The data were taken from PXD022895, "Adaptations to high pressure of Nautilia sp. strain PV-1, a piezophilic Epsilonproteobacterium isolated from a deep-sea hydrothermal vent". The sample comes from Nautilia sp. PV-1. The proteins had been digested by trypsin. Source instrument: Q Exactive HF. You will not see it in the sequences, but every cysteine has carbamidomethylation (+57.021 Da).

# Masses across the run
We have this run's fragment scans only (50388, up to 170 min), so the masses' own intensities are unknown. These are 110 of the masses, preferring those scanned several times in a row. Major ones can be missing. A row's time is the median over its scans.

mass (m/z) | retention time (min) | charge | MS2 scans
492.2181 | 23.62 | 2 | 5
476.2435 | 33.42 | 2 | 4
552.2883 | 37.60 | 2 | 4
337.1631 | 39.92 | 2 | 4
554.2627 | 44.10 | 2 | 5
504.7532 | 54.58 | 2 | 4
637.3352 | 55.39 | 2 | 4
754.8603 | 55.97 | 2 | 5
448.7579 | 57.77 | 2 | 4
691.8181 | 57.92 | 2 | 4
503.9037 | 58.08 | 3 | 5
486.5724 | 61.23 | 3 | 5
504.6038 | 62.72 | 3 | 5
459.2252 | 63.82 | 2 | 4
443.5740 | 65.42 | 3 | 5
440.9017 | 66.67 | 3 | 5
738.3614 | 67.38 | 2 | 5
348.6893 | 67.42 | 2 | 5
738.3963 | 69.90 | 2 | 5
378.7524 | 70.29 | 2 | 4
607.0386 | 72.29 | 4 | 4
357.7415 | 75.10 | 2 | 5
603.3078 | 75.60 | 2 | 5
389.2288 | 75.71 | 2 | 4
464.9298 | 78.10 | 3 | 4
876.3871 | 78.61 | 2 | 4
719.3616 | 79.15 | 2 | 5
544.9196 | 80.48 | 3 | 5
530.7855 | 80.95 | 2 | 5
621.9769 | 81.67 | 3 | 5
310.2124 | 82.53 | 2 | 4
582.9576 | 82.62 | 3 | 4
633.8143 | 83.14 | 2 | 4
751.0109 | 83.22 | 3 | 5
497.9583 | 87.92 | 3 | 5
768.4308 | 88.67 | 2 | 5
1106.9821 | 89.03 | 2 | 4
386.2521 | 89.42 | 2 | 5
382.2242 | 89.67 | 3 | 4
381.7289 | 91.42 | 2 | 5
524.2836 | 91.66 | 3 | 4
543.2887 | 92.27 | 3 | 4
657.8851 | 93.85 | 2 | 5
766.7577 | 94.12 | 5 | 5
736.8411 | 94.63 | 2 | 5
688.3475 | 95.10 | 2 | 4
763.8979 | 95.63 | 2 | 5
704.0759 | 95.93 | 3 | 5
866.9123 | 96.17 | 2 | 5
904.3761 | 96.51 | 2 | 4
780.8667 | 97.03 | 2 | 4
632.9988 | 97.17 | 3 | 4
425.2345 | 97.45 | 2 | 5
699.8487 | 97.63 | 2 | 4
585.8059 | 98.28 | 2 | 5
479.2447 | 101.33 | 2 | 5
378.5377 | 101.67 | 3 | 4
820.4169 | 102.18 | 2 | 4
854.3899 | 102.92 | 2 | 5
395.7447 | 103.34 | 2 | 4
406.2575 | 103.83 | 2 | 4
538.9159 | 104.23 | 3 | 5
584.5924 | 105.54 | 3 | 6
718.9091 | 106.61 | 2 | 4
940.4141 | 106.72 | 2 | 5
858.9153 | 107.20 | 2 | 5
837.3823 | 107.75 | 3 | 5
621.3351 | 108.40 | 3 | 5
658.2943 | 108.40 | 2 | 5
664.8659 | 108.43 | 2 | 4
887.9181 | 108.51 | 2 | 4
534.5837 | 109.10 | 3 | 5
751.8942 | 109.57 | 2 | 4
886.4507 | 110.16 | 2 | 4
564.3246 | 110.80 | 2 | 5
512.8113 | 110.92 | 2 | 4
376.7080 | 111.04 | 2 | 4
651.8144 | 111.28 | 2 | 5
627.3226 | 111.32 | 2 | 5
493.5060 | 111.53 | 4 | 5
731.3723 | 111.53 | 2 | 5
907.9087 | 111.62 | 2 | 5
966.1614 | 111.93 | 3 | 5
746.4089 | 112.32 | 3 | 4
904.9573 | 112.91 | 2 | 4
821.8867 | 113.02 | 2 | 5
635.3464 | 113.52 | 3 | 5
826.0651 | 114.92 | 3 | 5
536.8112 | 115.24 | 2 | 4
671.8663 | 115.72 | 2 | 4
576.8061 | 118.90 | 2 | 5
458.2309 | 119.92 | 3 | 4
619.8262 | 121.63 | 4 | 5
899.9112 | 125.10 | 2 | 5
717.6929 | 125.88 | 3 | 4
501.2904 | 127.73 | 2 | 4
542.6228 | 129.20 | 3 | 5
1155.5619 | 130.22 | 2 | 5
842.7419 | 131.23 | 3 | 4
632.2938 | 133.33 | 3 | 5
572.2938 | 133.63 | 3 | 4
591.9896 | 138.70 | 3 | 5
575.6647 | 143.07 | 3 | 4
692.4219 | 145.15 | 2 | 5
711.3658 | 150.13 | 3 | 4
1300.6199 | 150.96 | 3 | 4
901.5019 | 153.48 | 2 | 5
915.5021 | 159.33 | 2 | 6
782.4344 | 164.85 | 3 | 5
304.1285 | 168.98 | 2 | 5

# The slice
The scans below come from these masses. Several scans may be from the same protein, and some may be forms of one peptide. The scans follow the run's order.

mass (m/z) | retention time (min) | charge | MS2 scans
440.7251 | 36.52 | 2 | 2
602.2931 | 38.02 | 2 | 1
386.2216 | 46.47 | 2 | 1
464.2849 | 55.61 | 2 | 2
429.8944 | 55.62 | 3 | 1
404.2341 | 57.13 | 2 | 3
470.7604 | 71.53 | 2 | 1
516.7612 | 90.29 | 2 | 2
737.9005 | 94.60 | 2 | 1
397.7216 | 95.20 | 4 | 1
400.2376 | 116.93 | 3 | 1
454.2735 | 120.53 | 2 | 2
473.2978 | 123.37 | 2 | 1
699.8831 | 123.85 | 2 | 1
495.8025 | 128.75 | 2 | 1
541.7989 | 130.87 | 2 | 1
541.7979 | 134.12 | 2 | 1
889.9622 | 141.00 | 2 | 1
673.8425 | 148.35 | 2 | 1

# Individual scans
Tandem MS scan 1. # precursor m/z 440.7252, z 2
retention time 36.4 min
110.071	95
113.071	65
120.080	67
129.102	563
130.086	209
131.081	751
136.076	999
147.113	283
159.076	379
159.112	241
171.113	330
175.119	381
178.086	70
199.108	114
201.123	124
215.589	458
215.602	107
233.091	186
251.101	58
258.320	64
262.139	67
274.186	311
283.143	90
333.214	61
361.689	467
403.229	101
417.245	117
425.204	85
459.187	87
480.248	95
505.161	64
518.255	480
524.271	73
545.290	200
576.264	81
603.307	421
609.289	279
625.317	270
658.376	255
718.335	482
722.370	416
Assigned peaks: 147.113 is y1 +K | 262.139 is y2 +D | 425.204 is y3 +Y | 524.271 is y4 +V | 625.317 is y5 +T | 722.370 is y6 +P | 361.689 is y6++ | 159.076 is b2 +GT | 129.102 is y1-H2O | 130.086 is y1-NH3 | 131.081 is a2 | 576.264 is internal PTVYD | 136.076 is imm Y
Peptide candidates:
1. GTPTVYDK (good)
Protein: Thiol:disulfide interchange protein (NAMH_0053, B9L787, Nautilia profundicola)

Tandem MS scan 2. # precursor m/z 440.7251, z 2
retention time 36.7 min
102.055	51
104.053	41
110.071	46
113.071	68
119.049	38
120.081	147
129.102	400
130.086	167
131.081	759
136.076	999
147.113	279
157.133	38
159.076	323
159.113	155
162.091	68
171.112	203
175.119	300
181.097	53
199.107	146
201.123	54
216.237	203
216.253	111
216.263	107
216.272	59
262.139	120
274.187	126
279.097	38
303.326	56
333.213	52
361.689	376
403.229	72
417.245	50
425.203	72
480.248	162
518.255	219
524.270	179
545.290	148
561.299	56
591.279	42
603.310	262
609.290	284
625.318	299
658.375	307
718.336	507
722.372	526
The same precursor as scan 1 and at about the same time. Recurring here: that scan's b2, y1, y2, y3, y4, y5, y6 and y6++.
Assigned peaks: 147.113 is y1 +K | 262.139 is y2 +D | 425.203 is y3 +Y | 524.270 is y4 +V | 625.318 is y5 +T | 722.372 is y6 +P | 361.689 is y6++ | 159.076 is b2 +GT | 129.102 is y1-H2O | 130.086 is y1-NH3 | 131.081 is a2 | 171.112 is internal TP-CO | 181.097 is internal TP-H2O | 199.107 is internal TP | 201.123 is internal TV | 279.097 is internal YD | 136.076 is imm Y
Peptide candidates:
1. GTPTVYDK (good)
Protein: Thiol:disulfide interchange protein (NAMH_0053, B9L787, Nautilia profundicola)

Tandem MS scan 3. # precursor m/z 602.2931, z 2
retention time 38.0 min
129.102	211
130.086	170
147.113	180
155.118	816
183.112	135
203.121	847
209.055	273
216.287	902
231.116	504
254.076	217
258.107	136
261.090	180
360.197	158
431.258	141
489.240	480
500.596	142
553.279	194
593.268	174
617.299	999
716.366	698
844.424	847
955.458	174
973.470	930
Assigned peaks: 360.197 is y3 +ANR | 489.240 is y4 +E | 617.299 is y5 +Q | 716.366 is y6 +V | 844.424 is y7 +Q | 973.470 is y8 +E | 231.116 is b2 +VM | 955.458 is y8-H2O | 203.121 is a2 | 258.107 is internal EQ | 261.090 is internal ME
Peptide candidates:
1. VMEQVQEANR (firm)
Protein: Lon protease (lon, B9L9C5, Nautilia profundicola)

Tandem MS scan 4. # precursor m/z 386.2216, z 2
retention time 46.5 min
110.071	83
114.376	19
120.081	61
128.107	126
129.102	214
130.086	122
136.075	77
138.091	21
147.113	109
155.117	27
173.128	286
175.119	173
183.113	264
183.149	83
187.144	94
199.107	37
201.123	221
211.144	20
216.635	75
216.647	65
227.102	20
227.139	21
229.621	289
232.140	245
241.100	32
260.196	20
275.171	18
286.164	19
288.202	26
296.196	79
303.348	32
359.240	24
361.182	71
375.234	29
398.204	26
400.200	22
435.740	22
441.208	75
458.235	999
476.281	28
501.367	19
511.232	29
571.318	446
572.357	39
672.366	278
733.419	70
Assigned peaks: 175.119 is y1 +R | 232.140 is y2 +G | 361.182 is y3 +E | 458.235 is y4 +P | 229.621 is y4++ | 571.318 is y5 +L | 286.164 is y5++ | 672.366 is y6 +T | 201.123 is b2 +VT | 441.208 is y4-NH3 | 183.113 is b2-H2O | 296.196 is b3-H2O | 173.128 is a2 | 183.149 is internal LP-CO | 199.107 is internal PE-CO | 211.144 is internal LP | 227.102 is internal PE
Peptide candidates:
1. VTLPEGR (firm)
Protein: Lon protease (lon, B9L9C5, Nautilia profundicola)

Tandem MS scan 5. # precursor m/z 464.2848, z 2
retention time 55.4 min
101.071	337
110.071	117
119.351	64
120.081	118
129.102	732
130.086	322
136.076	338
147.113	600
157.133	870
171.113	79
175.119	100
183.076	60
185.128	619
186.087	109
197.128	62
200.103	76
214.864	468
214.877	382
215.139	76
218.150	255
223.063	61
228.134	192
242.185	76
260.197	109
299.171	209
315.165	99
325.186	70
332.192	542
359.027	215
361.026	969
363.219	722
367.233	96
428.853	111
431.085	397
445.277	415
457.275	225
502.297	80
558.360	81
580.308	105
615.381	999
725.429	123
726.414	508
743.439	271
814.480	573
Assigned peaks: 147.113 is y1 +K | 218.150 is y2 +A | 332.192 is y3 +N | 445.277 is y4 +I | 558.360 is y5 +I | 615.381 is y6 +G | 743.439 is y7 +Q | 814.480 is y8 +A | 185.128 is b2 +IA | 129.102 is y1-H2O | 130.086 is y1-NH3 | 315.165 is y3-NH3 | 726.414 is y7-NH3 | 157.133 is a2 | 171.113 is internal GI | 186.087 is internal QG | 200.103 is internal AQ | 228.134 is internal IN | 299.171 is internal QGI | 101.071 is imm Q
Peptide candidates:
1. IAQGIINAK (firm)
Protein: Lon protease (lon, B9L9C5, Nautilia profundicola)

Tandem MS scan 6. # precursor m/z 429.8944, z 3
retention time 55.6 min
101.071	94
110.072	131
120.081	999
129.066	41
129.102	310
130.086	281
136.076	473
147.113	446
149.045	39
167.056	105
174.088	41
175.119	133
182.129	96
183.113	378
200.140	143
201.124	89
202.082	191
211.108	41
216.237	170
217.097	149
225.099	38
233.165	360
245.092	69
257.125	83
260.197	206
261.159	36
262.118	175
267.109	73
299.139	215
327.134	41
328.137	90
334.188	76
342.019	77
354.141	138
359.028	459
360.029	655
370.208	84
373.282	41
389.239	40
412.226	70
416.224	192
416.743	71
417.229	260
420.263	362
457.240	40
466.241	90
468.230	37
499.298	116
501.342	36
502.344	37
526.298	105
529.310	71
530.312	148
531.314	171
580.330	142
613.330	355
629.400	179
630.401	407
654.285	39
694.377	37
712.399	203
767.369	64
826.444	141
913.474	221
Assigned peaks: 147.113 is y1 +K | 260.197 is y2 +L | 389.239 is y3 +E | 526.298 is y4 +H | 613.330 is y5 +S | 712.399 is y6 +V | 826.444 is y7 +N | 913.474 is y8 +S | 457.240 is y8++ | 261.159 is b2 +IF | 129.102 is y1-H2O | 130.086 is y1-NH3 | 233.165 is a2 | 354.141 is internal SHE | 110.072 is imm H | 120.081 is imm F
Peptide candidates:
1. IFNSNVSHELK (firm)
Protein: histidine kinase (NAMH_0248, B9L7R5, Nautilia profundicola)

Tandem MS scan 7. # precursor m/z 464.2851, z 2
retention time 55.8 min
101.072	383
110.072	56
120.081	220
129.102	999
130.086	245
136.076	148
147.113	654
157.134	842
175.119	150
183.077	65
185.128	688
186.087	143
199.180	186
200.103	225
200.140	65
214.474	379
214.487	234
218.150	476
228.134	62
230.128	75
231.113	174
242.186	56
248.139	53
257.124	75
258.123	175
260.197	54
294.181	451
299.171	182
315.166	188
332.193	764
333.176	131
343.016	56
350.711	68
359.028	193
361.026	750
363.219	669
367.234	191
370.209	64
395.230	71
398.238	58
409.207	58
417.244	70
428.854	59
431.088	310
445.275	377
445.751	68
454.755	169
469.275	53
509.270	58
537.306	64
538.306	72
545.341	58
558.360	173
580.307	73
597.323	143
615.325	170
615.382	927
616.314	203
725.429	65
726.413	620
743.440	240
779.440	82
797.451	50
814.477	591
Same precursor as scan 5 and at about the same time. The peaks in common include scan 5's y1, y2, y3, y4, y5, y6, y7 and y8.
Assigned peaks: 147.113 is y1 +K | 218.150 is y2 +A | 332.193 is y3 +N | 445.275 is y4 +I | 558.360 is y5 +I | 615.382 is y6 +G | 743.440 is y7 +Q | 814.477 is y8 +A | 185.128 is b2 +IA | 370.209 is b4 +QG | 129.102 is y1-H2O | 130.086 is y1-NH3 | 200.140 is y2-H2O | 315.166 is y3-NH3 | 726.413 is y7-NH3 | 797.451 is y8-NH3 | 157.134 is a2 | 186.087 is internal QG | 200.103 is internal AQ | 228.134 is internal IN | 257.124 is internal AQG | 299.171 is internal QGI | 398.238 is internal GIIN | 101.072 is imm Q
Peptide candidates:
1. IAQGIINAK (firm)
Protein: Lon protease (lon, B9L9C5, Nautilia profundicola)

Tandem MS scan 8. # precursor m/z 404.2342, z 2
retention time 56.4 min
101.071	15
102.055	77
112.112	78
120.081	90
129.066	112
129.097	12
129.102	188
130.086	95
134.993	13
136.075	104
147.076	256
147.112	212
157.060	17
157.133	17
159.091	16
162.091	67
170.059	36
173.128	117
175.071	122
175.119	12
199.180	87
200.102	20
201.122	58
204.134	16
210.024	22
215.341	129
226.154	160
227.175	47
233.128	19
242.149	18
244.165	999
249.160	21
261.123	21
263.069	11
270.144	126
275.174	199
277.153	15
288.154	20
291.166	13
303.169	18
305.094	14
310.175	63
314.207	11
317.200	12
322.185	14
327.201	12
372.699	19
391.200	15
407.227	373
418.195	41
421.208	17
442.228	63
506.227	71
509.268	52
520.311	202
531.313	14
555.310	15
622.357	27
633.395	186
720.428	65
Assigned peaks: 147.112 is y1 +K | 244.165 is y2 +P | 407.227 is y3 +Y | 520.311 is y4 +I | 633.395 is y5 +I | 317.200 is y5++ | 720.428 is y6 +S | 175.071 is b2 +SS | 288.154 is b3 +I | 129.102 is y1-H2O | 130.086 is y1-NH3 | 226.154 is y2-H2O | 157.060 is b2-H2O | 270.144 is b3-H2O | 147.076 is a2 | 173.128 is internal SI-CO | 199.180 is internal II-CO | 201.122 is internal SI | 227.175 is internal II | 233.128 is internal YP-CO | 249.160 is internal IY-CO | 261.123 is internal YP | 277.153 is internal IY | 314.207 is internal SII | 136.075 is imm Y
Peptide candidates:
1. SSIIYPK (firm)
Protein: Thiol:disulfide interchange protein (NAMH_0053, B9L787, Nautilia profundicola)

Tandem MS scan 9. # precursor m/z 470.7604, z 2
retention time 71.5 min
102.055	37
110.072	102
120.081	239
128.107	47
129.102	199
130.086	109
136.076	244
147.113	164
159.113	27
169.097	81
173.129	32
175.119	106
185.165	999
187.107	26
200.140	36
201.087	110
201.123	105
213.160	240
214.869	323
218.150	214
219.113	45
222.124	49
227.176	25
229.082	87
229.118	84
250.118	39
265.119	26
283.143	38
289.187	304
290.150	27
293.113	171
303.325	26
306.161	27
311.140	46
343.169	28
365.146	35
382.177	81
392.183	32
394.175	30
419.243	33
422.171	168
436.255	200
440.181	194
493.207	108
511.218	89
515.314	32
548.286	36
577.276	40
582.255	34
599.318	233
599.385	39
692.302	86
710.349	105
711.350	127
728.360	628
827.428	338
Assigned peaks: 147.113 is y1 +K | 218.150 is y2 +A | 289.187 is y3 +A | 436.255 is y4 +F | 599.318 is y5 +Y | 728.360 is y6 +E | 827.428 is y7 +V | 213.160 is b2 +IV | 129.102 is y1-H2O | 130.086 is y1-NH3 | 200.140 is y2-H2O | 201.123 is y2-NH3 | 710.349 is y6-H2O | 185.165 is a2 | 219.113 is internal FA | 229.118 is internal VE | 265.119 is internal EY-CO | 283.143 is internal YF-CO | 290.150 is internal FAA | 293.113 is internal EY | 311.140 is internal YF | 382.177 is internal YFA | 392.183 is internal VEY | 422.171 is internal EYF-H2O | 440.181 is internal EYF | 511.218 is internal EYFA | 102.055 is imm E | 120.081 is imm F | 136.076 is imm Y
Peptide candidates:
1. IVEYFAAK (firm)
Protein: Lon protease (lon, B9L9C5, Nautilia profundicola)

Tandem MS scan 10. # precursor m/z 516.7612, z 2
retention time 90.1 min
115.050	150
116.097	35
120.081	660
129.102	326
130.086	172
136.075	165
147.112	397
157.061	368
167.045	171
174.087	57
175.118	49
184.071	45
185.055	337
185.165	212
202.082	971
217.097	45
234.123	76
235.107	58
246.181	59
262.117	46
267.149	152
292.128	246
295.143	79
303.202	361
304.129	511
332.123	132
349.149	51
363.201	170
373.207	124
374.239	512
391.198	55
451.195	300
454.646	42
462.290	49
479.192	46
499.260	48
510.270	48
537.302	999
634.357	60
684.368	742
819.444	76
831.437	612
Assigned peaks: 147.112 is y1 +K | 246.181 is y2 +V | 303.202 is y3 +G | 374.239 is y4 +A | 537.302 is y5 +Y | 684.368 is y6 +F | 831.437 is y7 +F | 202.082 is b2 +SN | 349.149 is b3 +F | 129.102 is y1-H2O | 130.086 is y1-NH3 | 184.071 is b2-H2O | 185.055 is b2-NH3 | 332.123 is b3-NH3 | 479.192 is b4-NH3 | 174.087 is a2 | 234.123 is internal NF-CO | 235.107 is internal YA | 262.117 is internal NF | 267.149 is internal FF-CO | 292.128 is internal YAG | 295.143 is internal FF | 391.198 is internal YAGV | 120.081 is imm F | 136.075 is imm Y
Peptide candidates:
1. SNFFYAGVK (firm)
Protein: Outer membrane protein beta-barrel domain-containing protein (NAMH_0105, B9L7D4, Nautilia profundicola)

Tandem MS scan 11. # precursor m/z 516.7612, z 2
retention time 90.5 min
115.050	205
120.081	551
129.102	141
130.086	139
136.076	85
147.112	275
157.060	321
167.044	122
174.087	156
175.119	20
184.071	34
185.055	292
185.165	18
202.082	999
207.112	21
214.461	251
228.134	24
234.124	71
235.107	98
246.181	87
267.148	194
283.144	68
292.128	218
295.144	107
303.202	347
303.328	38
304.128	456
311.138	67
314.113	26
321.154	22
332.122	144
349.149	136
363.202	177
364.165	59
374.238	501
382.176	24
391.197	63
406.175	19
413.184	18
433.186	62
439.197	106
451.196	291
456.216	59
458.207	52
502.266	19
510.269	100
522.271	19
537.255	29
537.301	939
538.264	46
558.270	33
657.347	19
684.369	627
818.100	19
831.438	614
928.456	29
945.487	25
Same precursor as scan 10 and at about the same time. Shared peaks include scan 10's b3, y1, y2, y3, y4, y5, y6 and y7.
Assigned peaks: 147.112 is y1 +K | 246.181 is y2 +V | 303.202 is y3 +G | 374.238 is y4 +A | 537.301 is y5 +Y | 684.369 is y6 +F | 831.438 is y7 +F | 945.487 is y8 +N | 202.082 is b2 +SN | 349.149 is b3 +F | 129.102 is y1-H2O | 130.086 is y1-NH3 | 928.456 is y8-NH3 | 184.071 is b2-H2O | 185.055 is b2-NH3 | 332.122 is b3-NH3 | 174.087 is a2 | 321.154 is a3 | 207.112 is internal YA-CO | 228.134 is internal AGV | 235.107 is internal YA | 267.148 is internal FF-CO | 283.144 is internal FY-CO | 292.128 is internal YAG | 295.144 is internal FF | 311.138 is internal FY | 382.176 is internal FYA | 391.197 is internal YAGV | 439.197 is internal FYAG | 458.207 is internal FFY | 120.081 is imm F | 136.076 is imm Y
Peptide candidates:
1. SNFFYAGVK (firm)
Protein: Outer membrane protein beta-barrel domain-containing protein (NAMH_0105, B9L7D4, Nautilia profundicola)

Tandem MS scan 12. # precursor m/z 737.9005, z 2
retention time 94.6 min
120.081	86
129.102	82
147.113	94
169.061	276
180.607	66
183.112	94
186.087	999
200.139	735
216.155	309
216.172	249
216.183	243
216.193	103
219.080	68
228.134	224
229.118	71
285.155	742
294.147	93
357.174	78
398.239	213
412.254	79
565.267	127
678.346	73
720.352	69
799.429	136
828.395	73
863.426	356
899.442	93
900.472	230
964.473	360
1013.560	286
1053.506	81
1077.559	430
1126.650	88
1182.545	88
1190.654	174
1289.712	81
Assigned peaks: 147.113 is y1 +K | 294.147 is y2 +M[Oxidation] | 565.267 is y5 +GDV | 678.346 is y6 +L | 863.426 is y8 +GQ | 964.473 is y9 +T | 1077.559 is y10 +L | 1289.712 is y12 +VI | 186.087 is b2 +GQ | 285.155 is b3 +V | 398.239 is b4 +I | 129.102 is y1-H2O | 799.429 is y8-CH4SO | 900.472 is y9-CH4SO | 1013.560 is y10-CH4SO | 1126.650 is y11-CH4SO | 169.061 is b2-NH3 | 200.139 is internal QV-CO | 228.134 is internal QV
Peptide candidates:
1. GQVILTGQLGDVM[Oxidation]K (firm)
Protein: Lon protease (lon, B9L9C5, Nautilia profundicola)

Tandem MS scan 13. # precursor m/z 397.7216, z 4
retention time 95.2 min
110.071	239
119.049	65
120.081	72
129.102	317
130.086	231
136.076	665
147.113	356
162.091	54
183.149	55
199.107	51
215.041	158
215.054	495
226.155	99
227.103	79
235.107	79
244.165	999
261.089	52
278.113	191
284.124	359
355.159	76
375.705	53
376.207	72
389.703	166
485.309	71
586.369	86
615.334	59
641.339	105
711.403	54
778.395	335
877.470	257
Assigned peaks: 147.113 is y1 +K | 244.165 is y2 +P | 485.309 is y5 +GAI | 711.403 is y7 +PE | 278.113 is b2 +YN | 641.339 is b5 +IHI | 778.395 is b6 +H | 389.703 is b6++ | 877.470 is b7 +V | 129.102 is y1-H2O | 130.086 is y1-NH3 | 226.155 is y2-H2O | 261.089 is b2-NH3 | 199.107 is internal PE-CO | 227.103 is internal PE | 284.124 is internal PEG | 355.159 is internal PEGA | 110.071 is imm H | 136.076 is imm Y
Peptide candidates:
1. YNIHIHVPEGAIPK (firm)
Protein: Lon protease (lon, B9L9C5, Nautilia profundicola)

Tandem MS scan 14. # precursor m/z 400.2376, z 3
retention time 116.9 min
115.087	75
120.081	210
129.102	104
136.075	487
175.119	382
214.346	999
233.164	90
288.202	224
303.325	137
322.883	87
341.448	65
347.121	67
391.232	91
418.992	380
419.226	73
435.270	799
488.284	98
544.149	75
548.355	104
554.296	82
Assigned peaks: 175.119 is y1 +R | 288.202 is y2 +I | 435.270 is y3 +F | 548.355 is y4 +L | 391.232 is b3 +YKV | 554.296 is b4 +Y | 488.284 is internal KVYP | 120.081 is imm F | 136.075 is imm Y
Peptide candidates:
1. YKVYPLFIR (firm)
Protein: histidine kinase (NAMH_0248, B9L7R5, Nautilia profundicola)

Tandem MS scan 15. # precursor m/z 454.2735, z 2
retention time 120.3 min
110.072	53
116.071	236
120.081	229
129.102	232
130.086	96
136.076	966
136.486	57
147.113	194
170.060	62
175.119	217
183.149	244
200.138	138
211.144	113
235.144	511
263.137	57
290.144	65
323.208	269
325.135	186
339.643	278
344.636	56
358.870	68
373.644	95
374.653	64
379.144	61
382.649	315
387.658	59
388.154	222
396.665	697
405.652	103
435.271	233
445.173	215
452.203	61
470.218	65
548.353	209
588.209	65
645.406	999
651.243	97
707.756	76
Relative to scan 14, this peptide measures about 291.16 Da lighter. Shared peaks include scan 14's y1, y3 and y4. Moved by the same mass: scan 14's b4 to 263.137 (b2 here).
Assigned peaks: 175.119 is y1 +R | 435.271 is y3 +FI | 548.353 is y4 +L | 645.406 is y5 +P | 323.208 is y5++ | 263.137 is b2 +VY | 235.144 is a2 | 183.149 is internal PL-CO | 211.144 is internal PL | 120.081 is imm F | 136.076 is imm Y
Peptide candidates:
1. VYPLFIR (tentative)
Protein: histidine kinase (NAMH_0248, B9L7R5, Nautilia profundicola), if the peptide is right

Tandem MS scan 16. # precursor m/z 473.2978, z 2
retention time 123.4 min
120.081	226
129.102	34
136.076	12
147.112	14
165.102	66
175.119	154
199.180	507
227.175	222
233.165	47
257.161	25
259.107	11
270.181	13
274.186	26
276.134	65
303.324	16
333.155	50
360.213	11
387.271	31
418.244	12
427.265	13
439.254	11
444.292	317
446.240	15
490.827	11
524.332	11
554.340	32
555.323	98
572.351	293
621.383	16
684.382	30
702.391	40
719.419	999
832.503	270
Assigned peaks: 175.119 is y1 +R | 274.186 is y2 +V | 387.271 is y3 +L | 444.292 is y4 +G | 572.351 is y5 +Q | 719.419 is y6 +F | 360.213 is y6++ | 832.503 is y7 +L | 227.175 is b2 +IL | 257.161 is y2-NH3 | 427.265 is y4-NH3 | 555.323 is y5-NH3 | 702.391 is y6-NH3 | 199.180 is a2 | 270.181 is internal GLV | 276.134 is internal FQ | 333.155 is internal FQG | 446.240 is internal LFQG | 120.081 is imm F
Peptide candidates:
1. ILFQGLVR (firm)
Protein: Lon protease (lon, B9L9C5, Nautilia profundicola)

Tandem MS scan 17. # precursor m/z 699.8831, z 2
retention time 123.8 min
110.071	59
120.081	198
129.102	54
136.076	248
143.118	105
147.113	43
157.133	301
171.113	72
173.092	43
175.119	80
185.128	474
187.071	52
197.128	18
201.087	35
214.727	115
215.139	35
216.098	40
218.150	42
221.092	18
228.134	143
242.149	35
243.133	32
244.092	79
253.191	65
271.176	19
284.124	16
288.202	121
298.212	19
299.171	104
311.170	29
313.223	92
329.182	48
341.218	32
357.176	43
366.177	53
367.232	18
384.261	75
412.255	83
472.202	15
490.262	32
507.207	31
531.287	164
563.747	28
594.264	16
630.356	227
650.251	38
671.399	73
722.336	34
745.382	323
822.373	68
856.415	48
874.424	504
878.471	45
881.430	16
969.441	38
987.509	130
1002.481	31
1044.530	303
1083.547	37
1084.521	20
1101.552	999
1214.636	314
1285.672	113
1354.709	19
Assigned peaks: 175.119 is y1 +R | 288.202 is y2 +L | 531.287 is y4 +NE | 630.356 is y5 +V | 745.382 is y6 +D | 874.424 is y7 +E | 987.509 is y8 +L | 1044.530 is y9 +G | 1101.552 is y10 +G | 1214.636 is y11 +L | 1285.672 is y12 +A | 185.128 is b2 +IA | 298.212 is b3 +L | 412.255 is b5 +GG | 271.176 is y2-NH3 | 856.415 is y7-H2O | 1083.547 is y10-H2O | 1084.521 is y10-NH3 | 157.133 is a2 | 384.261 is a5 | 143.118 is internal LG-CO | 171.113 is internal LG | 215.139 is internal LE-CO | 216.098 is internal NE-CO | 228.134 is internal LGG | 242.149 is internal ALG | 243.133 is internal LE | 244.092 is internal NE | 299.171 is internal ALGG | 341.218 is internal LGGL | 357.176 is internal NEL
Peptide candidates:
1. IALGGLEDVNELR (firm)
Protein: Lon protease (lon, B9L9C5, Nautilia profundicola)

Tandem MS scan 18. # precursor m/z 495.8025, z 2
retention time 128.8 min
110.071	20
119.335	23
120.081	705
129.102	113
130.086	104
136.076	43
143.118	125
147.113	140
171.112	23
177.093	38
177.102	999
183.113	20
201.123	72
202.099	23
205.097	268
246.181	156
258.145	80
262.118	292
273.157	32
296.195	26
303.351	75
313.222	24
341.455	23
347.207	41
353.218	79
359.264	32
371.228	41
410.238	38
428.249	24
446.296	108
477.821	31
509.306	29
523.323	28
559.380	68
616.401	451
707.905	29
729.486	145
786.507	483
Assigned peaks: 147.113 is y1 +K | 246.181 is y2 +V | 359.264 is y3 +I | 446.296 is y4 +S | 559.380 is y5 +L | 616.401 is y6 +G | 729.486 is y7 +L | 786.507 is y8 +G | 205.097 is b2 +GF | 262.118 is b3 +G | 129.102 is y1-H2O | 130.086 is y1-NH3 | 177.102 is a2 | 143.118 is internal GL-CO | 171.112 is internal GL | 183.113 is internal LS-H2O | 201.123 is internal LS | 258.145 is internal GLS | 371.228 is internal LGLS | 120.081 is imm F
Peptide candidates:
1. GFGLGLSIVK (firm)
Protein: histidine kinase (NAMH_0248, B9L7R5, Nautilia profundicola)

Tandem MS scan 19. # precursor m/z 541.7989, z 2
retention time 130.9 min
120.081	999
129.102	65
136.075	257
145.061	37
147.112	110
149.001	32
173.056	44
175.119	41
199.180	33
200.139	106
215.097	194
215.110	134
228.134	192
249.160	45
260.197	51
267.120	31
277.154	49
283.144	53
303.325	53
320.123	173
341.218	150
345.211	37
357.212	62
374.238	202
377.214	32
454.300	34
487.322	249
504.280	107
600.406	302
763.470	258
Assigned peaks: 147.112 is y1 +K | 260.197 is y2 +I | 374.238 is y3 +N | 487.322 is y4 +I | 600.406 is y5 +I | 763.470 is y6 +Y | 173.056 is b2 +DG | 320.123 is b3 +F | 129.102 is y1-H2O | 357.212 is y3-NH3 | 145.061 is a2 | 200.139 is internal IN-CO | 228.134 is internal IN | 249.160 is internal YI-CO | 277.154 is internal YI | 341.218 is internal IIN | 454.300 is internal IINI | 504.280 is internal YIIN | 120.081 is imm F | 136.075 is imm Y
Peptide candidates:
1. DGFYIINIK (firm)
Protein: Thiol:disulfide interchange protein (NAMH_0053, B9L787, Nautilia profundicola)

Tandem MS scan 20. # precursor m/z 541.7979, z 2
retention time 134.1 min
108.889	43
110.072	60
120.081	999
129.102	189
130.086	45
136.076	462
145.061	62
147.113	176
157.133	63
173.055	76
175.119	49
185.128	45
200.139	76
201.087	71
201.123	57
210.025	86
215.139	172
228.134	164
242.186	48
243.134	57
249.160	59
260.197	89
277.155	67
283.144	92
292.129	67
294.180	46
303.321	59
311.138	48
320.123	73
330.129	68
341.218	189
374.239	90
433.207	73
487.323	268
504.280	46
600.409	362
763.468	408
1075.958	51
The same precursor as scan 19, but 3 min later. Recurring here: scan 19's b2, b3, y1, y2, y3, y4, y5 and y6.
Assigned peaks: 147.113 is y1 +K | 260.197 is y2 +I | 374.239 is y3 +N | 487.323 is y4 +I | 600.409 is y5 +I | 763.468 is y6 +Y | 173.055 is b2 +DG | 320.123 is b3 +F | 129.102 is y1-H2O | 130.086 is y1-NH3 | 242.186 is y2-H2O | 145.061 is a2 | 292.129 is a3 | 200.139 is internal IN-CO | 228.134 is internal IN | 249.160 is internal YI-CO | 277.155 is internal YI | 283.144 is internal FY-CO | 311.138 is internal FY | 341.218 is internal IIN | 504.280 is internal YIIN | 120.081 is imm F | 136.076 is imm Y
Peptide candidates:
1. DGFYIINIK (firm)
Protein: Thiol:disulfide interchange protein (NAMH_0053, B9L787, Nautilia profundicola)

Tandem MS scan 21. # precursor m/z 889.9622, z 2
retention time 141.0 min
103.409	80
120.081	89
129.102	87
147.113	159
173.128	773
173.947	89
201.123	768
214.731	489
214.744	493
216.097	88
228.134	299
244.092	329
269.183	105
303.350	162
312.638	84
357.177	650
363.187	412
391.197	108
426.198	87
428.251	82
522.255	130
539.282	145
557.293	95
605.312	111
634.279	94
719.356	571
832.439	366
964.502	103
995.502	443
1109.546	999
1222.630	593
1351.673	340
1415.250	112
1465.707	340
Assigned peaks: 147.113 is y1 +K | 363.187 is y3 +TD | 605.312 is y5 +EI | 719.356 is y6 +N | 832.439 is y7 +I | 995.502 is y8 +Y | 1109.546 is y9 +N | 1222.630 is y10 +I | 1351.673 is y11 +E | 1465.707 is y12 +N | 201.123 is b2 +SL | 428.251 is b4 +LN | 557.293 is b5 +E | 129.102 is y1-H2O | 539.282 is b5-H2O | 173.128 is a2 | 216.097 is internal NE-CO | 228.134 is internal LN | 244.092 is internal NE | 357.177 is internal LNE | 391.197 is internal INY
Peptide candidates:
1. SLLNEINYINEITDK (firm)
Protein: histidine kinase (NAMH_0248, B9L7R5, Nautilia profundicola)

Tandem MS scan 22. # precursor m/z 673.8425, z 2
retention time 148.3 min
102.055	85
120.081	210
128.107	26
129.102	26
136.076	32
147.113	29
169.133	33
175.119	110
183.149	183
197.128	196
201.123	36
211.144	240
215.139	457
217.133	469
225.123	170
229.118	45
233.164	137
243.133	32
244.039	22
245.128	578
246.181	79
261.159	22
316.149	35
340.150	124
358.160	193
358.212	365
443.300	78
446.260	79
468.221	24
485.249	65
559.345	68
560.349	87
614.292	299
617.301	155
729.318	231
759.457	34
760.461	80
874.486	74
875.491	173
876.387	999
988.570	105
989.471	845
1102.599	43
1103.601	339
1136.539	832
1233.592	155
Assigned peaks: 175.119 is y1 +R | 485.249 is y3 +FY | 614.292 is y4 +E | 729.318 is y5 +D | 876.387 is y6 +F | 989.471 is y7 +I | 1136.539 is y8 +F | 1233.592 is y9 +P | 617.301 is y9++ | 211.144 is b2 +LP | 358.212 is b3 +F | 468.221 is y3-NH3 | 183.149 is a2 | 217.133 is internal PF-CO | 233.164 is internal FI-CO | 245.128 is internal PF | 261.159 is internal FI | 102.055 is imm E | 120.081 is imm F | 136.076 is imm Y
Peptide candidates:
1. LPFIFDEFYR (firm)
Protein: histidine kinase (NAMH_0248, B9L7R5, Nautilia profundicola)

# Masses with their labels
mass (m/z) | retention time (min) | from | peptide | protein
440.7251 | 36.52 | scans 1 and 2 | GTPTVYDK | Thiol:disulfide interchange protein (B9L787)
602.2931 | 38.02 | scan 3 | VMEQVQEANR | lon
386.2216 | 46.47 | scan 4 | VTLPEGR | lon
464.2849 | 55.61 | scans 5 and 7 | IAQGIINAK | lon
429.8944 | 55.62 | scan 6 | IFNSNVSHELK | histidine kinase (B9L7R5)
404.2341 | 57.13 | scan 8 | SSIIYPK | Thiol:disulfide interchange protein (B9L787)
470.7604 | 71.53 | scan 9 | IVEYFAAK | lon
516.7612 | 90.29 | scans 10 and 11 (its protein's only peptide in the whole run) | SNFFYAGVK | Outer membrane protein beta-barrel domain-containing protein (B9L7D4) (rests on one peptide)
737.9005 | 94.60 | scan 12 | GQVILTGQLGDVM[Oxidation]K | lon
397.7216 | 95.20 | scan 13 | YNIHIHVPEGAIPK | lon
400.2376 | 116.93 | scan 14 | YKVYPLFIR | histidine kinase (B9L7R5)
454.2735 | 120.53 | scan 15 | VYPLFIR (uncertain) | histidine kinase (B9L7R5), if the peptide is right
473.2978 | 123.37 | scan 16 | ILFQGLVR | lon
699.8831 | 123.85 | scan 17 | IALGGLEDVNELR | lon
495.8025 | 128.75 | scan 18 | GFGLGLSIVK | histidine kinase (B9L7R5)
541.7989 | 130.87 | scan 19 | DGFYIINIK | Thiol:disulfide interchange protein (B9L787)
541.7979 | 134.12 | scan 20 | DGFYIINIK | Thiol:disulfide interchange protein (B9L787)
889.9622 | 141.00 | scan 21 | SLLNEINYINEITDK | histidine kinase (B9L7R5)
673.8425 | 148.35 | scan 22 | LPFIFDEFYR | histidine kinase (B9L7R5)

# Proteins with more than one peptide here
- Scans 1, 2, 8, 19 and 20: 3 peptides of Thiol:disulfide interchange protein (NAMH_0053, B9L787, Nautilia profundicola). These scans cover residues 32-38, 56-64 and 223-230 of its 244 residues.
- Scans 3, 4, 5, 7, 9, 12, 13, 16 and 17: 8 peptides of Lon protease (lon, B9L9C5, Nautilia profundicola). These scans cover residues 72-78, 81-88, 208-217, 327-334, 377-389, 403-411, 617-630 and 663-676 of its 774 residues.
- Scans 6, 14, 18, 21 and 22: 5 peptides of histidine kinase (NAMH_0248, B9L7R5, Nautilia profundicola). These scans cover residues 41-49, 150-160, 186-200, 301-310 and 321-330 of its 360 residues. Scan 15 may belong here too.